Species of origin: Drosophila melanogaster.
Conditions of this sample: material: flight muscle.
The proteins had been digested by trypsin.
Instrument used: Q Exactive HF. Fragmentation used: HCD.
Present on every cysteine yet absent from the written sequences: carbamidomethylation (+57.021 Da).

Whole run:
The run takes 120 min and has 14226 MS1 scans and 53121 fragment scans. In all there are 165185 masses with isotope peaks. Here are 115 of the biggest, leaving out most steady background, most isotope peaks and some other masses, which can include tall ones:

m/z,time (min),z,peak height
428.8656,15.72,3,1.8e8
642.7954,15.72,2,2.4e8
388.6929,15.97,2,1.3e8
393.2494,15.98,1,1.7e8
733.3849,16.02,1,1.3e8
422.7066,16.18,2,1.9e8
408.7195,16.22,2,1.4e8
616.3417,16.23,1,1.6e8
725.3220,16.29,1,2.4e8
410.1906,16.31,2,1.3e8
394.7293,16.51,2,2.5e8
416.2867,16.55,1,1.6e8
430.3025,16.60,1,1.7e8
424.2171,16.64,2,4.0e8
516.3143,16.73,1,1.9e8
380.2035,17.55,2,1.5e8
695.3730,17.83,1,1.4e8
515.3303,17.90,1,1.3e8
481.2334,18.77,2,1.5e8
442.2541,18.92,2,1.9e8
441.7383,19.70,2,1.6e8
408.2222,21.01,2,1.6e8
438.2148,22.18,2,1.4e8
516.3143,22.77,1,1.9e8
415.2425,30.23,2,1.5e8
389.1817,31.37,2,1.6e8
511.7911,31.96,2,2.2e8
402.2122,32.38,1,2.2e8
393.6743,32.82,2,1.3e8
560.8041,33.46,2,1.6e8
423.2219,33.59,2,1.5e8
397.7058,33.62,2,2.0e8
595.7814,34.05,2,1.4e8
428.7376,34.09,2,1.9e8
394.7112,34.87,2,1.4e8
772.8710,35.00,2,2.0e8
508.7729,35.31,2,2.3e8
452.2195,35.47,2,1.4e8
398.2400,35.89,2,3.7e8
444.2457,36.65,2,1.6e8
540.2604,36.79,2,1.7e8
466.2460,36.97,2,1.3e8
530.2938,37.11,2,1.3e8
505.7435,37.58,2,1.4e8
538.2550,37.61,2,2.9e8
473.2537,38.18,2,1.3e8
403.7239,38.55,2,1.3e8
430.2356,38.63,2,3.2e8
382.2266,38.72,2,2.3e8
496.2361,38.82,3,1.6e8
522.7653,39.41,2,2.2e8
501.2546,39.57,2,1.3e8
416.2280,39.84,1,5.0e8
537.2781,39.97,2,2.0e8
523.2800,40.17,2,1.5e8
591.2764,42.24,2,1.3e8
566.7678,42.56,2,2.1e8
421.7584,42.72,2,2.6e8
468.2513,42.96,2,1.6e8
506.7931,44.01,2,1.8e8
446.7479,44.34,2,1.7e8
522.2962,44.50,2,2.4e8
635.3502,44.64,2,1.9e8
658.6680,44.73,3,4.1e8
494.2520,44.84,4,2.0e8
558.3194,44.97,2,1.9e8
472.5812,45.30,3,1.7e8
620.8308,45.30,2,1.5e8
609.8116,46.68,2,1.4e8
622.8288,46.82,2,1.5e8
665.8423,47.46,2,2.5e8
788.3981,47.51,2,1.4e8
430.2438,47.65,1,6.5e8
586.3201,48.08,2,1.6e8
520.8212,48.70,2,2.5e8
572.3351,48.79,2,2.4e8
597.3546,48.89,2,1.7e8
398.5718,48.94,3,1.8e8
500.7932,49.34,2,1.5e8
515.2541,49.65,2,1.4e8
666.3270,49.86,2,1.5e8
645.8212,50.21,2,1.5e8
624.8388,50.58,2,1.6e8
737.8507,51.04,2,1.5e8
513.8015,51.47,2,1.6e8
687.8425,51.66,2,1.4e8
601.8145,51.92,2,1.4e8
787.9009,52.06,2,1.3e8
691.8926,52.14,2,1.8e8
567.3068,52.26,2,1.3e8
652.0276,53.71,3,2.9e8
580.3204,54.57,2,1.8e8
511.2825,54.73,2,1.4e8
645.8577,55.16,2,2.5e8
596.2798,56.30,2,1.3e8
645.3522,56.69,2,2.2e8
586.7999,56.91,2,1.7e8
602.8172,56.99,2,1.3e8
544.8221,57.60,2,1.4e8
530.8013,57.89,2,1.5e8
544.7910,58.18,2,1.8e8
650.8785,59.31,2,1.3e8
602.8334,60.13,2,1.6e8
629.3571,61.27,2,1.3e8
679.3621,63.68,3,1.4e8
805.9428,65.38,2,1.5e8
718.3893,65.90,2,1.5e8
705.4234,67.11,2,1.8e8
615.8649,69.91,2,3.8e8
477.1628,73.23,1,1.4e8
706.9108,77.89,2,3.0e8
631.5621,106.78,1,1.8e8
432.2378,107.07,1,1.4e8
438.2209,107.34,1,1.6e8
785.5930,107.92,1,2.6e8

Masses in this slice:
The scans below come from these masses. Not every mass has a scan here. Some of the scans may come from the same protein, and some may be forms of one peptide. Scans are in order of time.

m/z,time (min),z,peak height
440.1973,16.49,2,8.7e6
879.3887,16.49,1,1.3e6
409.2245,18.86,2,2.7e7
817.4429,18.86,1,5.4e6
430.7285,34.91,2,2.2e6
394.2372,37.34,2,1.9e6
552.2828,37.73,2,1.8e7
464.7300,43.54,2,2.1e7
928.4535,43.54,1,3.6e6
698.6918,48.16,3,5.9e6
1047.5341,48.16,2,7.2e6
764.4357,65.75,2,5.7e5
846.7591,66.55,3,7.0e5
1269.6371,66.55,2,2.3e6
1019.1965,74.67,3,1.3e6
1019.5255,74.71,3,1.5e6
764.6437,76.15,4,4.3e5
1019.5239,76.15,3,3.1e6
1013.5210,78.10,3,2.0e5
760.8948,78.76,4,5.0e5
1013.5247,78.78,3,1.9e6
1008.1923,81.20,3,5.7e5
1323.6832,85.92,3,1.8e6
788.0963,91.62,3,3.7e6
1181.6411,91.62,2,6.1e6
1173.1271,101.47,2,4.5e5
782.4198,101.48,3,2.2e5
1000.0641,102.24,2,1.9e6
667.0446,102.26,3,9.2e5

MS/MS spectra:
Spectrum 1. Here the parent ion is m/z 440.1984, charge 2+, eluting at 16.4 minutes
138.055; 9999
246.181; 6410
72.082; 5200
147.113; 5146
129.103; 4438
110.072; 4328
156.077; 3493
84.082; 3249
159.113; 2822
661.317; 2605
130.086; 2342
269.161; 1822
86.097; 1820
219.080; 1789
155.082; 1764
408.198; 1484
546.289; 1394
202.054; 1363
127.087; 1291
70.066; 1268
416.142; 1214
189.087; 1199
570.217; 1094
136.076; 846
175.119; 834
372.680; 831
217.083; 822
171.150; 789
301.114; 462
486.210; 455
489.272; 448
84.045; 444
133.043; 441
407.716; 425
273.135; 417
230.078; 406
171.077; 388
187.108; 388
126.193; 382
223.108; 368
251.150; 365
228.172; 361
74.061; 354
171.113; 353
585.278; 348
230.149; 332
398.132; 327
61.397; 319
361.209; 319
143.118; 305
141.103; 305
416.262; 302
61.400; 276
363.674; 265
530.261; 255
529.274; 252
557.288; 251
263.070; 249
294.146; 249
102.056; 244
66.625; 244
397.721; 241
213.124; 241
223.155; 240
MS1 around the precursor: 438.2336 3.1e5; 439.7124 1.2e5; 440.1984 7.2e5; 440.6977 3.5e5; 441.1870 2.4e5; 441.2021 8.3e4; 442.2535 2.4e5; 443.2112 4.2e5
Interpreted peaks: 72.082 (immonium V) | 84.082 (immonium K-NH3) | 129.103 (y_1-H2O) | 130.086 (y_1-NH3) | 147.113 (y_1) | 155.082 (b_2-CH4SO) | 219.080 (b_2) | 228.172 (y_2-H2O) | 230.078 (int DGG) | 246.181 (y_2) | 301.114 (int DGGA) | 361.209 (y_3) | 408.198 (parent-CH4SO++) | 489.272 (y_5) | 546.289 (y_6) | 570.217 (b_7-CH4SO) | 661.317 (y_7)
Proposed peptide: AM(+15.99)DGGADVK (confident, 99%)
From: Fatty acid synthase (FASN1, B7Z001)

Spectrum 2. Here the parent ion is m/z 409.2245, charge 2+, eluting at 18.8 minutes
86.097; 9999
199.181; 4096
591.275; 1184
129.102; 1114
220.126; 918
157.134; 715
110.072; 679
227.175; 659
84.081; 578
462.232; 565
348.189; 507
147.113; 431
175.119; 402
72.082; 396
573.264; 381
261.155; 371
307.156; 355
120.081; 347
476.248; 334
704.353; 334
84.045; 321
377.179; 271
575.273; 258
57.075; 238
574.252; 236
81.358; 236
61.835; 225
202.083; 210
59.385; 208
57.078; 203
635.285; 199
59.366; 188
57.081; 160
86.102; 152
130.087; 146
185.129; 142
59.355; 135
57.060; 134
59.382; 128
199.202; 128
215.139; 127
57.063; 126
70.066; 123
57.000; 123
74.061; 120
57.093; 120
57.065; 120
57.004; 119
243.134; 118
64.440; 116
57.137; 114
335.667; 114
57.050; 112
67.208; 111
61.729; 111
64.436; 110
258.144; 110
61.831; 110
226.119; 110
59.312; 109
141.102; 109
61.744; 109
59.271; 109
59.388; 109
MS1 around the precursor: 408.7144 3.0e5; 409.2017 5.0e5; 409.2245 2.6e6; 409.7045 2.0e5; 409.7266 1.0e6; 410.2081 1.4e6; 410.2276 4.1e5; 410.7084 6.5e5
Interpreted peaks: 84.045 (immonium E-H2O) | 84.081 (immonium K-NH3) | 86.097 (immonium L/I) | 129.102 (y_1-H2O) | 130.087 (y_1-NH3) | 147.113 (y_1) | 199.181 (a_2) | 202.083 (int NS) | 215.139 (int LE-CO) | 227.175 (b_2) | 243.134 (int LE) | 261.155 (y_2) | 348.189 (y_3) | 462.232 (y_4) | 573.264 (y_5-H2O) | 574.252 (y_5-NH3) | 591.275 (y_5) | 704.353 (y_6)
Proposed peptide: LLENSNK (confident, 99%)
From: Fatty acid synthase (FASN1, B7Z001)

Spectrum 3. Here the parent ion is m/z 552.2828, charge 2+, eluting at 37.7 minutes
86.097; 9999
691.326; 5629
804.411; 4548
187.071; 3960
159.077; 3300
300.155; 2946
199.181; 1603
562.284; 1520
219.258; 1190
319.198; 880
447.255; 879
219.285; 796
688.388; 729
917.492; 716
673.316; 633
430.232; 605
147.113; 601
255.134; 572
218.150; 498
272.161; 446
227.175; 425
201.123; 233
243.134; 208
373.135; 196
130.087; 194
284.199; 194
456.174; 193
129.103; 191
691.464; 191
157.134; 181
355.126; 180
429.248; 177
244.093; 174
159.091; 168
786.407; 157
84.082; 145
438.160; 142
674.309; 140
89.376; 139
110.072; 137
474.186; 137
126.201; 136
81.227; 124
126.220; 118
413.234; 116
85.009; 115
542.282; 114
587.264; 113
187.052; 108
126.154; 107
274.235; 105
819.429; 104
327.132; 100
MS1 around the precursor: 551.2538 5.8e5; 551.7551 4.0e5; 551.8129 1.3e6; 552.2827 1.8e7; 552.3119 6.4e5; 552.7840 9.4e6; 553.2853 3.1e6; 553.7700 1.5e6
Interpreted peaks: 84.082 (immonium K-NH3) | 86.097 (immonium L/I) | 129.103 (y_1-H2O) | 130.087 (y_1-NH3) | 147.113 (y_1) | 159.077 (a_2) | 187.071 (b_2) | 199.181 (int LI-CO) | 201.123 (y_2-NH3) | 218.150 (y_2) | 227.175 (int LI) | 243.134 (int IE) | 244.093 (int DQ) | 272.161 (a_3) | 300.155 (b_3) | 319.198 (y_3) | 355.126 (int EDQ-H2O) | 373.135 (int EDQ) | 429.248 (y_4-H2O) | 430.232 (y_4-NH3) | 447.255 (y_4) | 474.186 (int EDQT) | 542.282 (b_5) | 562.284 (y_5) | 673.316 (y_6-H2O) | 691.326 (y_6) | 786.407 (y_7-H2O) | 804.411 (y_7) | 917.492 (y_8)
Proposed peptide: DALIEDQTAK (confident, 99%)
From: Fatty acid synthase (FASN1, B7Z001)

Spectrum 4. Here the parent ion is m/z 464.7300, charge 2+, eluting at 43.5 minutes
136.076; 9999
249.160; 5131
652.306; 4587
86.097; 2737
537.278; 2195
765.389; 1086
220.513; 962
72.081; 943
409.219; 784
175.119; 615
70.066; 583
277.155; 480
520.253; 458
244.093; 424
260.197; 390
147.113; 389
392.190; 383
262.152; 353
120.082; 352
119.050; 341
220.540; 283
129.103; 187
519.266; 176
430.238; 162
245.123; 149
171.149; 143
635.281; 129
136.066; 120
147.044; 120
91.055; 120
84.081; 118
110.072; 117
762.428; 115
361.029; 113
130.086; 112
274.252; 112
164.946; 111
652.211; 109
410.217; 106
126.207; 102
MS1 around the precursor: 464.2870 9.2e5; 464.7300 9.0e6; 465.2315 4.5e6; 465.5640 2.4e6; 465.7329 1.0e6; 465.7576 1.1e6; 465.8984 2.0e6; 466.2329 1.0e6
Interpreted peaks: 86.097 (immonium L/I) | 120.082 (immonium F) | 136.076 (immonium Y) | 175.119 (y_1) | 244.093 (int DQ) | 245.123 (y_2-NH3) | 249.160 (a_2) | 262.152 (y_2) | 277.155 (b_2) | 392.190 (y_3-NH3) | 409.219 (y_3) | 519.266 (y_4-H2O) | 520.253 (y_4-NH3) | 537.278 (y_4) | 635.281 (y_5-NH3) | 652.306 (y_5) | 765.389 (y_6)
Proposed peptide: YLDQFSR (confident, 99%)
From: Fatty acid synthase (FASN1, B7Z001)

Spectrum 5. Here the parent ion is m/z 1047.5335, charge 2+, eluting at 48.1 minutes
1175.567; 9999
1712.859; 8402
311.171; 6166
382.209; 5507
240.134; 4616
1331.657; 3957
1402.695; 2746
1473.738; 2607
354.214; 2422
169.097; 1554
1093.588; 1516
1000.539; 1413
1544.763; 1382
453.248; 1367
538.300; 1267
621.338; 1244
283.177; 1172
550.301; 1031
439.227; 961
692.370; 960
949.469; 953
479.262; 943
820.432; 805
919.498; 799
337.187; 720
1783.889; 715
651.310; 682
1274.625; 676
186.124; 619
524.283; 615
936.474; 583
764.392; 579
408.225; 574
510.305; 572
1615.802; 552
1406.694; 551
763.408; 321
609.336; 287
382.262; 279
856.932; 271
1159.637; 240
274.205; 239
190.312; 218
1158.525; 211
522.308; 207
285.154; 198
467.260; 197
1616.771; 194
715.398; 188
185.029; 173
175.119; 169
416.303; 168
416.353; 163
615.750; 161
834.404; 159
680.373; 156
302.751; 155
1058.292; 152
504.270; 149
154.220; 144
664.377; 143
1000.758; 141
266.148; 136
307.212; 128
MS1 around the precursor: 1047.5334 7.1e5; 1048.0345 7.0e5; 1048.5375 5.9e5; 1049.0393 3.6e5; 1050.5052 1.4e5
Interpreted peaks: 169.097 (b_2) | 175.119 (y_1) | 240.134 (b_3) | 283.177 (a_4) | 285.154 (int AAAA) | 311.171 (b_4) | 354.214 (a_5) | 382.209 (b_5) | 439.227 (int PAAAAG) | 479.262 (b_6) | 550.301 (b_7) | 621.338 (b_8) | 651.310 (y_7) | 664.377 (a_9) | 692.370 (b_9) | 763.408 (b_10) | 764.392 (y_8) | 820.432 (b_11) | 856.932 (y_19++) | 919.498 (b_12) | 949.469 (y_10) | 1158.525 (y_12-NH3) | 1175.567 (y_12) | 1274.625 (y_13) | 1331.657 (y_14) | 1402.695 (y_15) | 1473.738 (y_16) | 1544.763 (y_17) | 1615.802 (y_18) | 1712.859 (y_19) | 1783.889 (y_20)
Proposed peptide: PAAAAPAAAAGVPEANITSGGSSR (confident, 99%)
From: Fatty acid synthase (FASN1, B7Z001)

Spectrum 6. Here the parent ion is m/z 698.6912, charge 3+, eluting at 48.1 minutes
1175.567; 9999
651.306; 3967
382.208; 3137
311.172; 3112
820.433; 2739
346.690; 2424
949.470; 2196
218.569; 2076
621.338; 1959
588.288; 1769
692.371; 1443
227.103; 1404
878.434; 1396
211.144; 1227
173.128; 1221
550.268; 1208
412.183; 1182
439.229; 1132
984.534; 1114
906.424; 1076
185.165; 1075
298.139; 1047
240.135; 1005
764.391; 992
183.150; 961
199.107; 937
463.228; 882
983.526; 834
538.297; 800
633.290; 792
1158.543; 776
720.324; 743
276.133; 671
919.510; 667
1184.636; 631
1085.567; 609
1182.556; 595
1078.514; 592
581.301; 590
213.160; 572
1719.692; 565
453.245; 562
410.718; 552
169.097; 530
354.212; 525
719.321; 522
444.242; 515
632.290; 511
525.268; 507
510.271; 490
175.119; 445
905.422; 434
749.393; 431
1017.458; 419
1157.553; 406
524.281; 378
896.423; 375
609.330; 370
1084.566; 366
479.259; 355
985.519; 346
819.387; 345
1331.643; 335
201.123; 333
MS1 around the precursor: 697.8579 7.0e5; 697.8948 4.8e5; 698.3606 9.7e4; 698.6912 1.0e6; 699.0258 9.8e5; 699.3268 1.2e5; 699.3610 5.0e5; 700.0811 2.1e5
Same neutral mass as scan 5, in a different charge state and at about the same time. The peaks in common include that scan's b_9, b_11, b_12, y_1, y_7, y_8, y_10 and y_12.
Interpreted peaks: 169.097 (b_2) | 175.119 (y_1) | 199.107 (int PE-CO) | 227.103 (int PE) | 240.135 (b_3) | 298.139 (int PEA) | 311.172 (b_4) | 354.212 (a_5) | 382.208 (b_5) | 412.183 (int PEAN) | 439.229 (int PAAAAG) | 463.228 (y_5) | 479.259 (b_6) | 525.268 (int PEANI) | 588.288 (y_12++) | 621.338 (b_8) | 633.290 (y_7-H2O) | 651.306 (y_7) | 692.371 (b_9) | 764.391 (y_8) | 820.433 (b_11) | 878.434 (y_9) | 919.510 (b_12) | 949.470 (y_10) | 1078.514 (y_11) | 1157.553 (y_12-H2O) | 1158.543 (y_12-NH3) | 1175.567 (y_12)
Proposed peptide: PAAAAPAAAAGVPEANITSGGSSR (confident, 99%)
From: Fatty acid synthase (FASN1, B7Z001)

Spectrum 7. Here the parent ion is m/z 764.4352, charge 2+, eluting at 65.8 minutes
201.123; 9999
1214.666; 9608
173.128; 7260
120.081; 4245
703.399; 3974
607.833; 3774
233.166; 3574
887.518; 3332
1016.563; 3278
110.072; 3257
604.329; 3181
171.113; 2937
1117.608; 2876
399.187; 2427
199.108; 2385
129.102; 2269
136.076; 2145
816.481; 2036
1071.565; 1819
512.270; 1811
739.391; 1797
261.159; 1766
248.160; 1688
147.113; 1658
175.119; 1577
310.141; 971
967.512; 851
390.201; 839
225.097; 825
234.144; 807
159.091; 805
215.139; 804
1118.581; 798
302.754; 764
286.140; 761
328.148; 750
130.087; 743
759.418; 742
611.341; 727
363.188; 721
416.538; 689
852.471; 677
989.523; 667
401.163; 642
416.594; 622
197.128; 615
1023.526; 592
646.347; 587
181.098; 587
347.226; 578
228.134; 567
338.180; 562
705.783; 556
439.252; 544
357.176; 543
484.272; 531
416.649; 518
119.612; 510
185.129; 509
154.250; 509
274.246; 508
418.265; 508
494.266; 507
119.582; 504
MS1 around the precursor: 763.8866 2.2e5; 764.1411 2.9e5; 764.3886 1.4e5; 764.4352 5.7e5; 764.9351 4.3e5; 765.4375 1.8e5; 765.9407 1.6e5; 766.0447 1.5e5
Interpreted peaks: 129.102 (y_1-H2O) | 130.087 (y_1-NH3) | 147.113 (y_1) | 171.113 (int PT-CO) | 173.128 (a_2) | 181.098 (int PT-H2O) | 185.129 (int AI) | 199.108 (int PT) | 201.123 (b_2) | 228.134 (int VQ) | 248.160 (y_2) | 310.141 (int PTE-H2O) | 328.148 (int PTE) | 357.176 (int QLD) | 363.188 (y_3) | 399.187 (int PTEA) | 512.270 (int PTEAI) | 604.329 (y_5) | 607.833 (y_11++) | 611.341 (int PTEAIV) | 703.399 (y_6) | 816.481 (y_7) | 887.518 (y_8) | 1016.563 (y_9) | 1117.608 (y_10) | 1214.666 (y_11)
Proposed peptide: SLIPTEAIVQLDTK (confident, 99%)
From: Fatty acid synthase (FASN1, B7Z001)

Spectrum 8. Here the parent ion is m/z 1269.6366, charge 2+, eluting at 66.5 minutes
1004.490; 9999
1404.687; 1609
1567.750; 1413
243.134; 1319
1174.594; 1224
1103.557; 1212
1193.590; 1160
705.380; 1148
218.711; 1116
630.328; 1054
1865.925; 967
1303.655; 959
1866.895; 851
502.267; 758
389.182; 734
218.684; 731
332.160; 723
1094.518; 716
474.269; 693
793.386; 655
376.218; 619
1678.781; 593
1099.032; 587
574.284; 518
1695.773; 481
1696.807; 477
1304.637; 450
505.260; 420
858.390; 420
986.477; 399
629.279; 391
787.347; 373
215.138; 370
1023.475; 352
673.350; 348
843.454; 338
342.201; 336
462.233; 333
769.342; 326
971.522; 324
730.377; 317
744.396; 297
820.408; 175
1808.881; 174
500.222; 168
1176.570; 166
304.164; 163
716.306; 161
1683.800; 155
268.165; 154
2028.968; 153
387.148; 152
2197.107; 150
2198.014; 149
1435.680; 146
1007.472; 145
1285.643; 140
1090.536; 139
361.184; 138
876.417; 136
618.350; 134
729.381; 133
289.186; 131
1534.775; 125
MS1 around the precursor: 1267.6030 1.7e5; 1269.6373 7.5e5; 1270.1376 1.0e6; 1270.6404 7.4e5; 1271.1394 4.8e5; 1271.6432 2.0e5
Interpreted peaks: 215.138 (a_2) | 243.134 (b_2) | 268.165 (int VPA) | 289.186 (y_3) | 332.160 (int PAY) | 342.201 (b_3) | 376.218 (y_4) | 387.148 (int PSDS) | 389.182 (int PAYG) | 462.233 (int YGLQ) | 502.267 (int PAYGL) | 505.260 (y_5) | 618.350 (y_6) | 629.279 (int PSDSLE) | 630.328 (int PAYGLQ) | 673.350 (b_6) | 705.380 (y_7) | 730.377 (b_7) | 820.408 (y_8) | 843.454 (b_8) | 971.522 (b_9) | 986.477 (y_10-H2O) | 1004.490 (y_10) | 1090.536 (y_21-NH3++) | 1099.032 (y_21++) | 1103.557 (y_11) | 1174.594 (y_12) | 1285.643 (y_13-H2O) | 1303.655 (y_13) | 1404.687 (y_14) | 1534.775 (b_14) | 1567.750 (y_15) | 1678.781 (y_16-NH3) | 1695.773 (y_16) | 1808.881 (y_17) | 1865.925 (y_18) | 2028.968 (y_19) | 2197.107 (y_21)
Proposed peptide: LEVPAYGLQYTEAVPSDSLESAAK (confident, 99%)
From: Fatty acid synthase (FASN1, B7Z001)

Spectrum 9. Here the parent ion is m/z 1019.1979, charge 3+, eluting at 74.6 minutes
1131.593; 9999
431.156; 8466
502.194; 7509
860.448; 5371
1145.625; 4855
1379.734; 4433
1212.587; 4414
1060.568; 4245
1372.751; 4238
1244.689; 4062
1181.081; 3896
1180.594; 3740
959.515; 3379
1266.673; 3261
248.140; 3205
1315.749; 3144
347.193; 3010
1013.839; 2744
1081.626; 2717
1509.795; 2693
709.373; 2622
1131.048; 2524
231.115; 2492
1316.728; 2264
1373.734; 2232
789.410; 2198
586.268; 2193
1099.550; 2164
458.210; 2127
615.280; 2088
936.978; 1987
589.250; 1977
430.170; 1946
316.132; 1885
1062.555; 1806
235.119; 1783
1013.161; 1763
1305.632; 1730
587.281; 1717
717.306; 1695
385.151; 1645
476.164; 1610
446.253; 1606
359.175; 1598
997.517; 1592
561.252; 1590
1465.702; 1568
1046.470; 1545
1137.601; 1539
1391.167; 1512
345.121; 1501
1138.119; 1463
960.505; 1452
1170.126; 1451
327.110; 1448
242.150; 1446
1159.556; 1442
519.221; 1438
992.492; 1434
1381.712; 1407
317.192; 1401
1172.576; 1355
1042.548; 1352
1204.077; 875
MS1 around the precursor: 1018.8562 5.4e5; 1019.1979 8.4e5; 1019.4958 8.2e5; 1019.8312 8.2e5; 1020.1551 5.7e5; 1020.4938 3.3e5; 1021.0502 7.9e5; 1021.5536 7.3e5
Interpreted peaks: 316.132 (b_3) | 347.193 (y_3) | 476.164 (b_4) | 561.252 (a_5) | 589.250 (b_5) | 717.306 (b_6) | 997.517 (parent-CH4SO+++) | 1046.470 (b_9) | 1062.555 (y_19++) | 1081.626 (y_11-CH4SO) | 1145.625 (y_11) | 1159.556 (b_10) | 1379.734 (y_13)
Proposed peptide: MPSCLQTIDLFLQQPHPVVASM(+15.99)VVAEK picked at isotope +1 (fairly confident, 85%)
From: Fatty acid synthase (FASN1, B7Z001)

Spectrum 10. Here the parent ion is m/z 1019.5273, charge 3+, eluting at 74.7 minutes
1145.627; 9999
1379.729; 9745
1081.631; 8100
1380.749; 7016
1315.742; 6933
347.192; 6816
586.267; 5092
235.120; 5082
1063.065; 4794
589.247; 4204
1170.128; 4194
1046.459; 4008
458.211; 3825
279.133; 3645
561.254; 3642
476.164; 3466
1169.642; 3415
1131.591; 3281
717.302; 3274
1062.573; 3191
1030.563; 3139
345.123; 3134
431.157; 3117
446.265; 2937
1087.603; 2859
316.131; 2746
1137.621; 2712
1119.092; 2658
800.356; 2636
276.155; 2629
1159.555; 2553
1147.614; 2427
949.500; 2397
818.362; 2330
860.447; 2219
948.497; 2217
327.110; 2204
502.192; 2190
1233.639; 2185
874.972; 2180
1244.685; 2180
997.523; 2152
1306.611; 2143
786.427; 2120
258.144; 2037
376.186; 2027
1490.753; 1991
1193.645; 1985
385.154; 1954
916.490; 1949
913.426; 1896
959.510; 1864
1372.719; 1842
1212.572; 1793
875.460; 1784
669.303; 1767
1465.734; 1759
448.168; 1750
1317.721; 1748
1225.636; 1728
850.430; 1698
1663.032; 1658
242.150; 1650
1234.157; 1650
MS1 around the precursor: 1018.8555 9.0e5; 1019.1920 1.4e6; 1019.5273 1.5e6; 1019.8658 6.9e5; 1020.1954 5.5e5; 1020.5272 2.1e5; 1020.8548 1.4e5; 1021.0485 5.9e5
Interpreted peaks: 235.120 (int PH) | 242.150 (int LQ) | 258.144 (y_2-H2O) | 276.155 (y_2) | 316.131 (b_3) | 327.110 (int PSC-H2O) | 345.123 (int PSC) | 347.192 (y_3) | 376.186 (int DLF) | 446.265 (y_4) | 448.168 (a_4) | 476.164 (b_4) | 561.254 (a_5) | 586.267 (int PSCLQ) | 589.247 (b_5) | 717.302 (b_6) | 800.356 (b_7-H2O) | 818.362 (b_7) | 850.430 (y_8) | 874.972 (y_16++) | 913.426 (b_8-H2O) | 948.497 (y_17++) | 949.500 (y_9) | 997.523 (parent-CH4SO+++) | 1030.563 (y_10-H2O) | 1046.459 (b_9) | 1062.573 (y_19++) | 1081.631 (y_11-CH4SO) | 1119.092 (y_20++) | 1137.621 (y_21-CH4SO++) | 1145.627 (y_11) | 1159.555 (b_10) | 1169.642 (y_21++) | 1233.639 (y_22++) | 1306.611 (b_11) | 1315.742 (y_13-CH4SO) | 1379.729 (y_13) | 1490.753 (y_14-NH3)
Proposed peptide: MPSCLQTIDLFLQQPHPVVASM(+15.99)VVAEK picked at isotope +2 (confident, 98%)
From: Fatty acid synthase (FASN1, B7Z001)

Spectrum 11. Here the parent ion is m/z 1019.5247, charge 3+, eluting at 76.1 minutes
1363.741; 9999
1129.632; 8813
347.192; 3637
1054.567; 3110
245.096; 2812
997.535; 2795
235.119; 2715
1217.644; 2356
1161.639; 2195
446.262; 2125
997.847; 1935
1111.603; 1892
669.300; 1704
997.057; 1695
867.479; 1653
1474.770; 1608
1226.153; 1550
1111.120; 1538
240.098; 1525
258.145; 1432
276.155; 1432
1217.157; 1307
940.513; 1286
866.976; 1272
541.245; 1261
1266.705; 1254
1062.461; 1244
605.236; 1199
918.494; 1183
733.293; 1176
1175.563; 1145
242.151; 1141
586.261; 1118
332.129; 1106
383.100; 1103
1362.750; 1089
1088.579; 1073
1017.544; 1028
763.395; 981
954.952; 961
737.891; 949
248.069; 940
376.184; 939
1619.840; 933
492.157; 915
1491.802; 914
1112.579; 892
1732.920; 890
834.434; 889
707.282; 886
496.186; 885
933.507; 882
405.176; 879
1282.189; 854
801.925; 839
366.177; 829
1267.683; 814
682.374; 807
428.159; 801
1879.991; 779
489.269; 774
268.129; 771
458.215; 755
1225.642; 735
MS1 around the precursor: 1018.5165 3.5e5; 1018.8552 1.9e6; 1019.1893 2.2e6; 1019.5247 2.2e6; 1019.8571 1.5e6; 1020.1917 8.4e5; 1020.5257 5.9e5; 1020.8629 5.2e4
Interpreted peaks: 235.119 (int PH) | 242.151 (int LQ) | 245.096 (b_2) | 248.069 (int SC) | 258.145 (y_2-H2O) | 268.129 (b_3-CH4SO) | 276.155 (y_2) | 332.129 (b_3) | 347.192 (y_3) | 376.184 (int DLF) | 428.159 (b_4-CH4SO) | 446.262 (y_4) | 489.269 (int IDLF) | 492.157 (b_4) | 541.245 (b_5-CH4SO) | 605.236 (b_5) | 669.300 (b_6-CH4SO) | 682.374 (y_13++) | 733.293 (b_6) | 737.891 (y_14-NH3++) | 763.395 (y_7) | 801.925 (y_15-NH3++) | 834.434 (y_8) | 866.976 (y_16++) | 867.479 (y_16++ isotope) | 933.507 (y_9) | 940.513 (y_17++) | 954.952 (b_16-NH3++) | 997.057 (y_18++) | 1054.567 (y_19++) | 1062.461 (b_9) | 1111.120 (y_20++) | 1111.603 (y_11-H2O) | 1129.632 (y_11) | 1161.639 (y_21++) | 1175.563 (b_10) | 1217.157 (y_22-NH3++) | 1225.642 (y_22++) | 1226.153 (y_22++ isotope) | 1266.705 (y_12) | 1282.189 (y_23++) | 1363.741 (y_13) | 1474.770 (y_14-NH3) | 1491.802 (y_14) | 1619.840 (y_15) | 1732.920 (y_16) | 1879.991 (y_17)
Proposed peptide: M(+15.99)PSCLQTIDLFLQQPHPVVASMVVAEK picked at isotope +2 (confident, 98%)
From: Fatty acid synthase (FASN1, B7Z001)

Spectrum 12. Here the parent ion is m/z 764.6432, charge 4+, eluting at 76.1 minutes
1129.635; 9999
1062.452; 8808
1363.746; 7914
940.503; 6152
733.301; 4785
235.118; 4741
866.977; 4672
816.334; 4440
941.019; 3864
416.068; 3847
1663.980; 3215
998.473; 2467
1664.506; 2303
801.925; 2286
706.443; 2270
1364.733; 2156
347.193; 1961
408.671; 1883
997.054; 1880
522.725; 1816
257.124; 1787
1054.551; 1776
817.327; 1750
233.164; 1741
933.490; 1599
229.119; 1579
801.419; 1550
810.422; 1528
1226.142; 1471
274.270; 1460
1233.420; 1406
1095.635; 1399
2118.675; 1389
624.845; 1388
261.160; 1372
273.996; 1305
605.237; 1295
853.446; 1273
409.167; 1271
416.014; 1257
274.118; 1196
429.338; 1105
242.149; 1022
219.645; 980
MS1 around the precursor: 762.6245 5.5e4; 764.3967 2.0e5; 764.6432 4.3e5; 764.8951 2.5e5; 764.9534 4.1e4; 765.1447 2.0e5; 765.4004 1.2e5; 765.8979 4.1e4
Interpreted peaks: 229.119 (int ID) | 233.164 (int LF-CO) | 235.118 (int PH) | 242.149 (int LQ) | 257.124 (int QQ) | 261.160 (int LF) | 347.193 (y_3) | 605.237 (b_5) | 624.845 (y_12-H2O++) | 733.301 (b_6) | 801.419 (y_15-H2O++) | 801.925 (y_15-NH3++) | 810.422 (y_15++) | 816.334 (b_7-H2O) | 817.327 (b_7-NH3) | 866.977 (y_16++) | 933.490 (y_9) | 940.503 (y_17++) | 997.054 (y_18++) | 1054.551 (y_19++) | 1062.452 (b_9) | 1129.635 (y_11) | 1363.746 (y_13)
Proposed peptide: M(+15.99)PSCLQTIDLFLQQPHPVVASMVVAEK picked at isotope +1 (fairly confident, 90%)
From: Fatty acid synthase (FASN1, B7Z001)

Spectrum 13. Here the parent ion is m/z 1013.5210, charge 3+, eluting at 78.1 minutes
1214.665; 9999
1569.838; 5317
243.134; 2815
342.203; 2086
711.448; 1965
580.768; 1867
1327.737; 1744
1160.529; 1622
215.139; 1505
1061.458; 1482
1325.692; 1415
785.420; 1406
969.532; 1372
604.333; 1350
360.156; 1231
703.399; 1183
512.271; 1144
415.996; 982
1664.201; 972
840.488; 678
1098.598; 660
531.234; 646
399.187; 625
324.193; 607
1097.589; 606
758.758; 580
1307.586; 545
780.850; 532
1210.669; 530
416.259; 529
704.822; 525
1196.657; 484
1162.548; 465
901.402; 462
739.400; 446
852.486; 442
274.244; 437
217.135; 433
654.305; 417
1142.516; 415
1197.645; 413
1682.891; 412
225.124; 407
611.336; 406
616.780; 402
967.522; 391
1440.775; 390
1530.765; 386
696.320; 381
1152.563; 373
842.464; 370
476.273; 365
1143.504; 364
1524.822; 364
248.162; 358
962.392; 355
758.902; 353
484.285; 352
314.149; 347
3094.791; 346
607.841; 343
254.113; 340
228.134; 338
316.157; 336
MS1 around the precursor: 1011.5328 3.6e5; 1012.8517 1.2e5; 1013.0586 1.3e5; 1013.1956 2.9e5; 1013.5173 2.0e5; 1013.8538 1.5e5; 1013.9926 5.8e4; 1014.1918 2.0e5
Interpreted peaks: 248.162 (y_2) | 399.187 (int PTEA) | 476.273 (y_4) | 512.271 (int PTEAI) | 604.333 (y_5) | 607.841 (y_11++) | 703.399 (y_6) | 962.392 (b_10) | 1061.458 (b_11) | 1142.516 (b_12-H2O) | 1143.504 (b_12-NH3) | 1160.529 (b_12) | 1196.657 (y_11-H2O) | 1197.645 (y_11-NH3) | 1214.665 (y_11) | 1307.586 (b_13)
Proposed peptide: TASPM(+15.99)GDGTQVVFTTSLIPTEAIVQLDTK picked at isotope +2 (fairly confident, 90%)
From: Fatty acid synthase (FASN1, B7Z001)

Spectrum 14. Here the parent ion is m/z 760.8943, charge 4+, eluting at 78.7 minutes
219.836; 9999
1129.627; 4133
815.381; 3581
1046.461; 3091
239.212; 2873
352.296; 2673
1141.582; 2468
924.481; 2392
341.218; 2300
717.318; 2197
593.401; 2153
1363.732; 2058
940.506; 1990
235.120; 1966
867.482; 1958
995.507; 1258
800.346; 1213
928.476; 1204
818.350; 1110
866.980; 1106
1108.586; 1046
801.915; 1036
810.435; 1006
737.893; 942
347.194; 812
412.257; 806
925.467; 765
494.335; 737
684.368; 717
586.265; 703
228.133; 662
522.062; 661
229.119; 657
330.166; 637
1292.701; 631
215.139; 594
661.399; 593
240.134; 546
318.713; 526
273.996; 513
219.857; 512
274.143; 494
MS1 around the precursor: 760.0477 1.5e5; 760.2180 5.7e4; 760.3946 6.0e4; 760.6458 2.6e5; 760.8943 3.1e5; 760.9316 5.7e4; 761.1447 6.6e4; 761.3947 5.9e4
Interpreted peaks: 330.166 (y_3-NH3) | 347.194 (y_3) | 586.265 (int PSCLQ) | 717.318 (b_6) | 737.893 (y_14-NH3++) | 800.346 (b_7-H2O) | 801.915 (y_15-NH3++) | 810.435 (y_15++) | 818.350 (b_7) | 866.980 (y_16++) | 867.482 (y_16++ isotope) | 940.506 (y_17++) | 1046.461 (b_9) | 1129.627 (y_11) | 1363.732 (y_13)
Proposed peptide: MPSCLQTIDLFLQQPHPVVASMVVAEK picked at isotope +2 (fairly confident, 90%)
From: Fatty acid synthase (FASN1, B7Z001)

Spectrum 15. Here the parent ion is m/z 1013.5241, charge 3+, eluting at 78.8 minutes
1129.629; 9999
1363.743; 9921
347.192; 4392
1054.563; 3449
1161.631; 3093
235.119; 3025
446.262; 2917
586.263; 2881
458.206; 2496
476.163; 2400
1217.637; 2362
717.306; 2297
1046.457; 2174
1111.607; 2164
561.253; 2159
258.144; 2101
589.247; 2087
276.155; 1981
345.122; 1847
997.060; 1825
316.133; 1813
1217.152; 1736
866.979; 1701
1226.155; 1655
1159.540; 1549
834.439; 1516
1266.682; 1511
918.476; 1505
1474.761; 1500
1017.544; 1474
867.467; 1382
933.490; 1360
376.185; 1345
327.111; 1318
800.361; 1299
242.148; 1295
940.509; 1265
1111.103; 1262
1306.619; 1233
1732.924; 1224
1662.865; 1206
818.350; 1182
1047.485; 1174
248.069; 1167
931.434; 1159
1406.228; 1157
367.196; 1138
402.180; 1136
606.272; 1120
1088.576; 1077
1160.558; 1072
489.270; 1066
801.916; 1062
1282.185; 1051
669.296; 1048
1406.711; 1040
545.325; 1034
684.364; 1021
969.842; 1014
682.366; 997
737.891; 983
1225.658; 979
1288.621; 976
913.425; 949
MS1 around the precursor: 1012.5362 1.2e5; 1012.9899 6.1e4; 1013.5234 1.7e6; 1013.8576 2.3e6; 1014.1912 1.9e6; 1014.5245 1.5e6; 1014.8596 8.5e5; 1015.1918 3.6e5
Interpreted peaks: 235.119 (int PH) | 242.148 (int LQ) | 248.069 (int SC) | 258.144 (y_2-H2O) | 276.155 (y_2) | 316.133 (b_3) | 327.111 (int PSC-H2O) | 345.122 (int PSC) | 347.192 (y_3) | 376.185 (int DLF) | 402.180 (int CLQ) | 446.262 (y_4) | 458.206 (int PSCL) | 476.163 (b_4) | 489.270 (int IDLF) | 545.325 (y_5) | 561.253 (a_5) | 586.263 (int PSCLQ) | 589.247 (b_5) | 682.366 (y_13++) | 717.306 (b_6) | 737.891 (y_14-NH3++) | 801.916 (y_15-NH3++) | 818.350 (b_7) | 834.439 (y_8) | 866.979 (y_16++) | 913.425 (b_8-H2O) | 931.434 (b_8) | 940.509 (y_17++) | 969.842 (y_26+++) | 997.060 (y_18++) | 1046.457 (b_9) | 1054.563 (y_19++) | 1111.103 (y_20++) | 1111.607 (y_11-H2O) | 1129.629 (y_11) | 1159.540 (b_10) | 1161.631 (y_21++) | 1217.152 (y_22-NH3++) | 1225.658 (y_22++) | 1226.155 (y_22++ isotope) | 1266.682 (y_12) | 1282.185 (y_23++) | 1288.621 (b_11-H2O) | 1306.619 (b_11) | 1363.743 (y_13) | 1474.761 (y_14-NH3) | 1732.924 (y_16)
Proposed peptide: MPSCLQTIDLFLQQPHPVVASMVVAEK (confident, 98%)
From: Fatty acid synthase (FASN1, B7Z001)

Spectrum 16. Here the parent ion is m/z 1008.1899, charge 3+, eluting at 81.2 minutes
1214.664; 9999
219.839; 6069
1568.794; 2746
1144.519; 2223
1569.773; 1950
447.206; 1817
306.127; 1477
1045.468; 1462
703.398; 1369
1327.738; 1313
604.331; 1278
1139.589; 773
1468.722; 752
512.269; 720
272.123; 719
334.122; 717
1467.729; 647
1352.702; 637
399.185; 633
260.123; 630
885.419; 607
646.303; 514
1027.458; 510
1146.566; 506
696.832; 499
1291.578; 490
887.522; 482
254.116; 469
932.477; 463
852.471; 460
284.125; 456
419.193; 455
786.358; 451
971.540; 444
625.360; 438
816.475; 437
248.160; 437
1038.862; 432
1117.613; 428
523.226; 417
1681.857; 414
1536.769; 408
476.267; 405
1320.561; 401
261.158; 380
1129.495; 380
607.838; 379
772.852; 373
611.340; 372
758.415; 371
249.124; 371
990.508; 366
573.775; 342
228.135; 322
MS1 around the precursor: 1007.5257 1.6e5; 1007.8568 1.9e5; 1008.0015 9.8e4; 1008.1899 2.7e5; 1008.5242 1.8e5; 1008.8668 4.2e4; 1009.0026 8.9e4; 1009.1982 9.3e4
Interpreted peaks: 228.135 (int QV) | 248.160 (y_2) | 249.124 (int FT) | 260.123 (b_3) | 399.185 (int PTEA) | 476.267 (y_4) | 512.269 (int PTEAI) | 604.331 (y_5) | 607.838 (y_11++) | 611.340 (int PTEAIV) | 703.398 (y_6) | 816.475 (y_7) | 887.522 (y_8) | 1027.458 (b_11-H2O) | 1045.468 (b_11) | 1117.613 (y_10) | 1144.519 (b_12) | 1214.664 (y_11) | 1291.578 (b_13) | 1327.738 (y_12)
Proposed peptide: TASPMGDGTQVVFTTSLIPTEAIVQLDTK picked at isotope +2 (fairly confident, 90%)
From: Fatty acid synthase (FASN1, B7Z001)

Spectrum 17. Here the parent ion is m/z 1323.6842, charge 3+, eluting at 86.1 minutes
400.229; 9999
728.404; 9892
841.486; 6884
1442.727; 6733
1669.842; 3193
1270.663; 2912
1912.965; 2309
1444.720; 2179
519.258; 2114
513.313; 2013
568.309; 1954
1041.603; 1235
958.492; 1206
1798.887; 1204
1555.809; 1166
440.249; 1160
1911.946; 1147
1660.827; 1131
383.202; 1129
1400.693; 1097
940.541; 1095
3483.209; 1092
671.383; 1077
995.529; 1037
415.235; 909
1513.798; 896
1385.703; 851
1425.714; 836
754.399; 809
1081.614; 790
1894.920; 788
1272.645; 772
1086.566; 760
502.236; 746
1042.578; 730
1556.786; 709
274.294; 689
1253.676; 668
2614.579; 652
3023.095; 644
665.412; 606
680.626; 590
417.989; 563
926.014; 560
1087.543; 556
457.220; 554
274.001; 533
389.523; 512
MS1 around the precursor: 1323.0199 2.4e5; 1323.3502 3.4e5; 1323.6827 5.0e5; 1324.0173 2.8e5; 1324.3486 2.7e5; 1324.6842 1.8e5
Interpreted peaks: 383.202 (y_3-NH3) | 400.229 (y_3) | 440.249 (int TLPQ) | 502.236 (b_5-NH3) | 513.313 (y_4) | 519.258 (b_5) | 568.309 (int PGTAIQ) | 671.383 (y_6) | 728.404 (y_7) | 841.486 (y_8) | 940.541 (y_9) | 958.492 (b_10) | 1041.603 (y_10) | 1086.566 (b_11) | 1270.663 (y_12) | 1272.645 (b_12) | 1385.703 (y_13) | 1400.693 (b_14) | 1425.714 (y_14-NH3) | 1442.727 (y_14) | 1513.798 (b_15) | 1555.809 (y_15) | 1669.842 (y_16) | 1798.887 (y_17) | 1894.920 (y_18-NH3) | 1911.946 (y_18) | 1912.965 (y_18 isotope)
Proposed peptide: QVSGFPGTAIQWGAIGDTGLVLENLGDNDTVIGGTLPQR picked at isotope +2 (confident, 99%)
From: Fatty acid synthase (FASN1, B7Z001)

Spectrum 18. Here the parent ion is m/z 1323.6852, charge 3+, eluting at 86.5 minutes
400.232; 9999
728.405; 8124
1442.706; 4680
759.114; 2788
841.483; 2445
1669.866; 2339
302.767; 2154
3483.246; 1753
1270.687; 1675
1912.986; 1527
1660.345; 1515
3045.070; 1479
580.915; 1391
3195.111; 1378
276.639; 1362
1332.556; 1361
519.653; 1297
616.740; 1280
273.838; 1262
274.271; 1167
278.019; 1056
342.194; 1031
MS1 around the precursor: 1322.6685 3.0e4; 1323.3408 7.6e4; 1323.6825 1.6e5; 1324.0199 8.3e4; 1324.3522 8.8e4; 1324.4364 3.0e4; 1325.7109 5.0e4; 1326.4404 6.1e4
Interpreted peaks: 400.232 (y_3) | 728.405 (y_7) | 841.483 (y_8) | 1270.687 (y_12) | 1442.706 (y_14) | 1669.866 (y_16)
Proposed peptide: QVSGFPGTAIQWGAIGDTGLVLENLGDNDTVIGGTLPQR picked at isotope +2 (tentative, 55%)
From: Fatty acid synthase (FASN1, B7Z001), if the peptide is right

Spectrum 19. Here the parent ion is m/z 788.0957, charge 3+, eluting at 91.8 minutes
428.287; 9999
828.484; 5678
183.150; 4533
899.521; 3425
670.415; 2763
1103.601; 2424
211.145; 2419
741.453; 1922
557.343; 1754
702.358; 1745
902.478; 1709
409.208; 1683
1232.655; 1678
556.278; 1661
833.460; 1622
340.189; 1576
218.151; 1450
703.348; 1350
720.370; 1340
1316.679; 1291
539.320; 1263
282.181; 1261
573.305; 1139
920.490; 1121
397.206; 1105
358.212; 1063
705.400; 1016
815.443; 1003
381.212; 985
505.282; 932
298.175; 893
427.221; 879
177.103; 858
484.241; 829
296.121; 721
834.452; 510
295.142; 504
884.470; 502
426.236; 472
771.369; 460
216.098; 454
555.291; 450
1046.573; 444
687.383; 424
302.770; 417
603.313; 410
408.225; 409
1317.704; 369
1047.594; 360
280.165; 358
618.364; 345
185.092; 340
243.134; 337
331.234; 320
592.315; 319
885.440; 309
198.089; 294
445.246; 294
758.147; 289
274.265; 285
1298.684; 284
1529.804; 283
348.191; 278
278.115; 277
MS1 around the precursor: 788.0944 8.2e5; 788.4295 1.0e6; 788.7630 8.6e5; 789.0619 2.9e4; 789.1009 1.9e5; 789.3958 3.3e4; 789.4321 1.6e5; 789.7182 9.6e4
Interpreted peaks: 183.150 (int PI-CO) | 185.092 (int SP) | 198.089 (b_2-H2O) | 211.145 (int PI) | 216.098 (b_2) | 218.151 (y_2) | 243.134 (int IE) | 280.165 (int SPI-H2O) | 282.181 (int PLA) | 295.142 (b_3-H2O) | 296.121 (b_3-NH3) | 298.175 (int SPI) | 331.234 (y_3) | 340.189 (int PIE) | 348.191 (int FIS) | 358.212 (int PIF) | 397.206 (int PIEG) | 408.225 (b_4-H2O) | 409.208 (b_4-NH3) | 426.236 (b_4) | 427.221 (int SPIE) | 428.287 (y_4) | 445.246 (int SPIF) | 505.282 (int PIFF) | 539.320 (y_5-H2O) | 555.291 (b_5-H2O) | 556.278 (b_5-NH3) | 573.305 (b_5) | 618.364 (int PIFFI) | 670.415 (y_6) | 702.358 (b_6-H2O) | 703.348 (b_6-NH3) | 705.400 (int PIFFIS) | 720.370 (b_6) | 741.453 (y_7) | 815.443 (b_7-H2O) | 828.484 (y_8) | 833.460 (b_7) | 899.521 (y_9) | 902.478 (b_8-H2O) | 920.490 (b_8) | 1232.655 (y_12) | 1298.684 (b_12-H2O)
Proposed peptide: QSPIFFISPIEGFASALEPLAK (confident, 99%)
From: Fatty acid synthase (FASN1, B7Z001)

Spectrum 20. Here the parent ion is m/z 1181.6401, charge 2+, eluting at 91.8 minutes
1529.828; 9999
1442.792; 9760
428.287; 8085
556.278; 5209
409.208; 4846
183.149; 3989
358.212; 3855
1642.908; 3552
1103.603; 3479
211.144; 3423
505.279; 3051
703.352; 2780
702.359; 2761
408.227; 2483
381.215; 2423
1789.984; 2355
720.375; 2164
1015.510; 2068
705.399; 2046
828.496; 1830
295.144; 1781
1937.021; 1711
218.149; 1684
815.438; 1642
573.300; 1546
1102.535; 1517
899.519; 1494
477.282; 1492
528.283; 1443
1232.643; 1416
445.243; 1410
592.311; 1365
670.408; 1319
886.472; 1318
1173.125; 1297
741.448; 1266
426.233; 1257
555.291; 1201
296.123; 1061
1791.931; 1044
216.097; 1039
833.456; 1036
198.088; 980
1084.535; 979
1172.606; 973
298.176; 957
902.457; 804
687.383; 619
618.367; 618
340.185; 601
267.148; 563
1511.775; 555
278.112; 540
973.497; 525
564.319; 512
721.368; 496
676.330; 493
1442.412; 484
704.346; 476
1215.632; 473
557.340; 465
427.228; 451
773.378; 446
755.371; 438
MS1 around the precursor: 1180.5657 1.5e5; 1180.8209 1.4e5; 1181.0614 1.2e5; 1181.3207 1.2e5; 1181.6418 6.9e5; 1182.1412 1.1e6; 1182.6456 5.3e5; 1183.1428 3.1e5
Same neutral mass as scan 19, in a different charge state and at about the same time. The peaks in common include scan 19's b_7, y_2, y_4, y_6, y_7, y_8, y_9 and y_12.
Interpreted peaks: 183.149 (int PI-CO) | 198.088 (b_2-H2O) | 211.144 (int PI) | 216.097 (b_2) | 218.149 (y_2) | 295.144 (b_3-H2O) | 296.123 (b_3-NH3) | 298.176 (int SPI) | 340.185 (int PIE) | 358.212 (int PIF) | 408.227 (b_4-H2O) | 409.208 (b_4-NH3) | 426.233 (b_4) | 428.287 (y_4) | 445.243 (int SPIF) | 505.279 (int PIFF) | 555.291 (b_5-H2O) | 556.278 (b_5-NH3) | 557.340 (y_5) | 573.300 (b_5) | 618.367 (int PIFFI) | 670.408 (y_6) | 702.359 (b_6-H2O) | 703.352 (b_6-NH3) | 705.399 (int PIFFIS) | 720.375 (b_6) | 741.448 (y_7) | 815.438 (b_7-H2O) | 828.496 (y_8) | 833.456 (b_7) | 886.472 (y_17-H2O++) | 899.519 (y_9) | 1103.603 (y_11) | 1173.125 (parent-NH3++) | 1215.632 (y_12-NH3) | 1232.643 (y_12) | 1442.792 (y_14) | 1529.828 (y_15) | 1642.908 (y_16) | 1789.984 (y_17) | 1937.021 (y_18)
Proposed peptide: QSPIFFISPIEGFASALEPLAK (confident, 99%)
From: Fatty acid synthase (FASN1, B7Z001)

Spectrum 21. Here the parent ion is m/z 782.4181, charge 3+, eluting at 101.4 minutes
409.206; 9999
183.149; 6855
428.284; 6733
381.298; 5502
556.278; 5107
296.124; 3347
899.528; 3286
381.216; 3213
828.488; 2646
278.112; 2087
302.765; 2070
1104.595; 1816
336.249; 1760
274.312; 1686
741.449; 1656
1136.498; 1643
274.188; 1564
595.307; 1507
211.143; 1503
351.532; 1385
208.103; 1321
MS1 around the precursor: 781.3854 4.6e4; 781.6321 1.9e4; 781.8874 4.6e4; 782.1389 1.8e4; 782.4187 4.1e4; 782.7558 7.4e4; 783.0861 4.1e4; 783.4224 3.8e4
Compared with scan 19, the neutral mass is about 17.03 Da lighter. Recurring here: that scan's y_4, y_7, y_8 and y_9. Moved by the same mass: scan 19's b_4 to 409.206, b_5 to 556.278.
Interpreted peaks: 183.149 (int PI-CO) | 211.143 (int PI) | 278.112 (b_3-H2O) | 296.124 (b_3) | 409.206 (b_4) | 428.284 (y_4) | 556.278 (b_5) | 741.449 (y_7) | 828.488 (y_8) | 899.528 (y_9)
Proposed peptide: (-17.03)-QSPIFFISPIEGFASALEPLAK (fairly confident, 90%)
From: Fatty acid synthase (FASN1, B7Z001)

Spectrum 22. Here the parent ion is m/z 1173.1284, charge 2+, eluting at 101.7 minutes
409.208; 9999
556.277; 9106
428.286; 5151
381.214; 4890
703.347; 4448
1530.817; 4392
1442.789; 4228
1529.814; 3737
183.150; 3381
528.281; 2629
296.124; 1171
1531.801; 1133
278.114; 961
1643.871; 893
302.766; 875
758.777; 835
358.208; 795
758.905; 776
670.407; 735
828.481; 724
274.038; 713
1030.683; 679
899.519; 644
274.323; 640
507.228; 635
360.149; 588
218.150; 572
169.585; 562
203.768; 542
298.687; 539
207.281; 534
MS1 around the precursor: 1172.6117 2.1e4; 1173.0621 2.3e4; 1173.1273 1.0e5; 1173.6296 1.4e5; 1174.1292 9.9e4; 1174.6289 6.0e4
The same neutral mass as scan 21, at another charge and at about the same time. The peaks in common include that scan's b_3, b_4, b_5, y_4, y_8 and y_9.
Interpreted peaks: 218.150 (y_2) | 278.114 (b_3-H2O) | 296.124 (b_3) | 381.214 (a_4) | 409.208 (b_4) | 428.286 (y_4) | 528.281 (a_5) | 556.277 (b_5) | 670.407 (y_6) | 703.347 (b_6) | 828.481 (y_8) | 899.519 (y_9) | 1442.789 (y_14) | 1529.814 (y_15) | 1530.817 (y_15 isotope)
Proposed peptide: (-17.03)-QSPIFFISPIEGFASALEPLAK (confident, 99%)
From: Fatty acid synthase (FASN1, B7Z001)

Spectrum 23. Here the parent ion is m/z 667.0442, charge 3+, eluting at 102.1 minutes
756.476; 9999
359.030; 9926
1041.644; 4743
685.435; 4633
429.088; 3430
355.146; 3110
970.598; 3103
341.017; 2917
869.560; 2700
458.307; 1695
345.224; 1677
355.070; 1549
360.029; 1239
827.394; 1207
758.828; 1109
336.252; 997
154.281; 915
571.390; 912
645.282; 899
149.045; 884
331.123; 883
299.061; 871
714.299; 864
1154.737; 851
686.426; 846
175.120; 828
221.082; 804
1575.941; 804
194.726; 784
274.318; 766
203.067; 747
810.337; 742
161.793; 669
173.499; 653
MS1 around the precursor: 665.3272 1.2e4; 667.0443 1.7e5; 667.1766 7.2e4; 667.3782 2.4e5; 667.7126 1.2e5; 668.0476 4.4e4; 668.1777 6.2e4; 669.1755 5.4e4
Interpreted peaks: 175.120 (y_1) | 203.067 (b_2) | 331.123 (b_3) | 345.224 (y_3) | 458.307 (y_4) | 571.390 (y_5) | 645.282 (b_7) | 685.435 (y_6) | 714.299 (b_8-H2O) | 756.476 (y_7) | 827.394 (b_9-H2O) | 869.560 (y_8) | 970.598 (y_9) | 1041.644 (y_10) | 1154.737 (y_11)
Proposed peptide: SDQSAGVSLIATIANILGLR (confident, 99%)
From: Fatty acid synthase (FASN1, B7Z001)

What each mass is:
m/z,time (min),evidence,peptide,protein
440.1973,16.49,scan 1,AM(+15.99)DGGADVK,FASN1
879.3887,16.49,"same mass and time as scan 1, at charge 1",AM(+15.99)DGGADVK,FASN1
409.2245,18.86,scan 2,LLENSNK,FASN1
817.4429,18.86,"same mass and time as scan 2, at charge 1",LLENSNK,FASN1
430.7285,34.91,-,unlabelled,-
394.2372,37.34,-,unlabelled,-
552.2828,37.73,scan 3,DALIEDQTAK,FASN1
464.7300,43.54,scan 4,YLDQFSR,FASN1
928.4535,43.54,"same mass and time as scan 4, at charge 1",YLDQFSR,FASN1
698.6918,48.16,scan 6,PAAAAPAAAAGVPEANITSGGSSR,FASN1
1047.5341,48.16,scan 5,PAAAAPAAAAGVPEANITSGGSSR,FASN1
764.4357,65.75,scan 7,SLIPTEAIVQLDTK,FASN1
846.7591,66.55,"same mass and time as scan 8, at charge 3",LEVPAYGLQYTEAVPSDSLESAAK,FASN1
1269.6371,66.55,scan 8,LEVPAYGLQYTEAVPSDSLESAAK,FASN1
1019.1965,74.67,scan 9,MPSCLQTIDLFLQQPHPVVASM(+15.99)VVAEK picked at isotope +1,FASN1
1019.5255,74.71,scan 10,MPSCLQTIDLFLQQPHPVVASM(+15.99)VVAEK picked at isotope +2,FASN1
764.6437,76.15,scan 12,M(+15.99)PSCLQTIDLFLQQPHPVVASMVVAEK picked at isotope +1,FASN1
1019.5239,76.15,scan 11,M(+15.99)PSCLQTIDLFLQQPHPVVASMVVAEK picked at isotope +2,FASN1
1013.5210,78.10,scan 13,TASPM(+15.99)GDGTQVVFTTSLIPTEAIVQLDTK picked at isotope +2,FASN1
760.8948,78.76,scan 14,MPSCLQTIDLFLQQPHPVVASMVVAEK picked at isotope +2,FASN1
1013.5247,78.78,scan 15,MPSCLQTIDLFLQQPHPVVASMVVAEK,FASN1
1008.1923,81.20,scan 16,TASPMGDGTQVVFTTSLIPTEAIVQLDTK picked at isotope +2,FASN1
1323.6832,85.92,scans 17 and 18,QVSGFPGTAIQWGAIGDTGLVLENLGDNDTVIGGTLPQR picked at isotope +2,FASN1
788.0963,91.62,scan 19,QSPIFFISPIEGFASALEPLAK,FASN1
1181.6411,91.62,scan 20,QSPIFFISPIEGFASALEPLAK,FASN1
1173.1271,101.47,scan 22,(-17.03)-QSPIFFISPIEGFASALEPLAK,FASN1
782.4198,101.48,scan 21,(-17.03)-QSPIFFISPIEGFASALEPLAK,FASN1
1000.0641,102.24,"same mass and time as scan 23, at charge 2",SDQSAGVSLIATIANILGLR,FASN1
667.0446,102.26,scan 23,SDQSAGVSLIATIANILGLR,FASN1

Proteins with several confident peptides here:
- Scans 1, 2, 3, 4, 5, 6, 7, 8, 9, 10, 11, 12, 13, 14, 15, 16, 17, 19, 20, 21, 22 and 23: 12 peptides of Fatty acid synthase (FASN1, B7Z001). These scans cover residues 1984-1990, 2006-2015, 2030-2036, 2078-2143, 2146-2165, 2216-2277, 2284-2305 and 2307-2330 of its 2540 residues. Scan 18 may belong here too.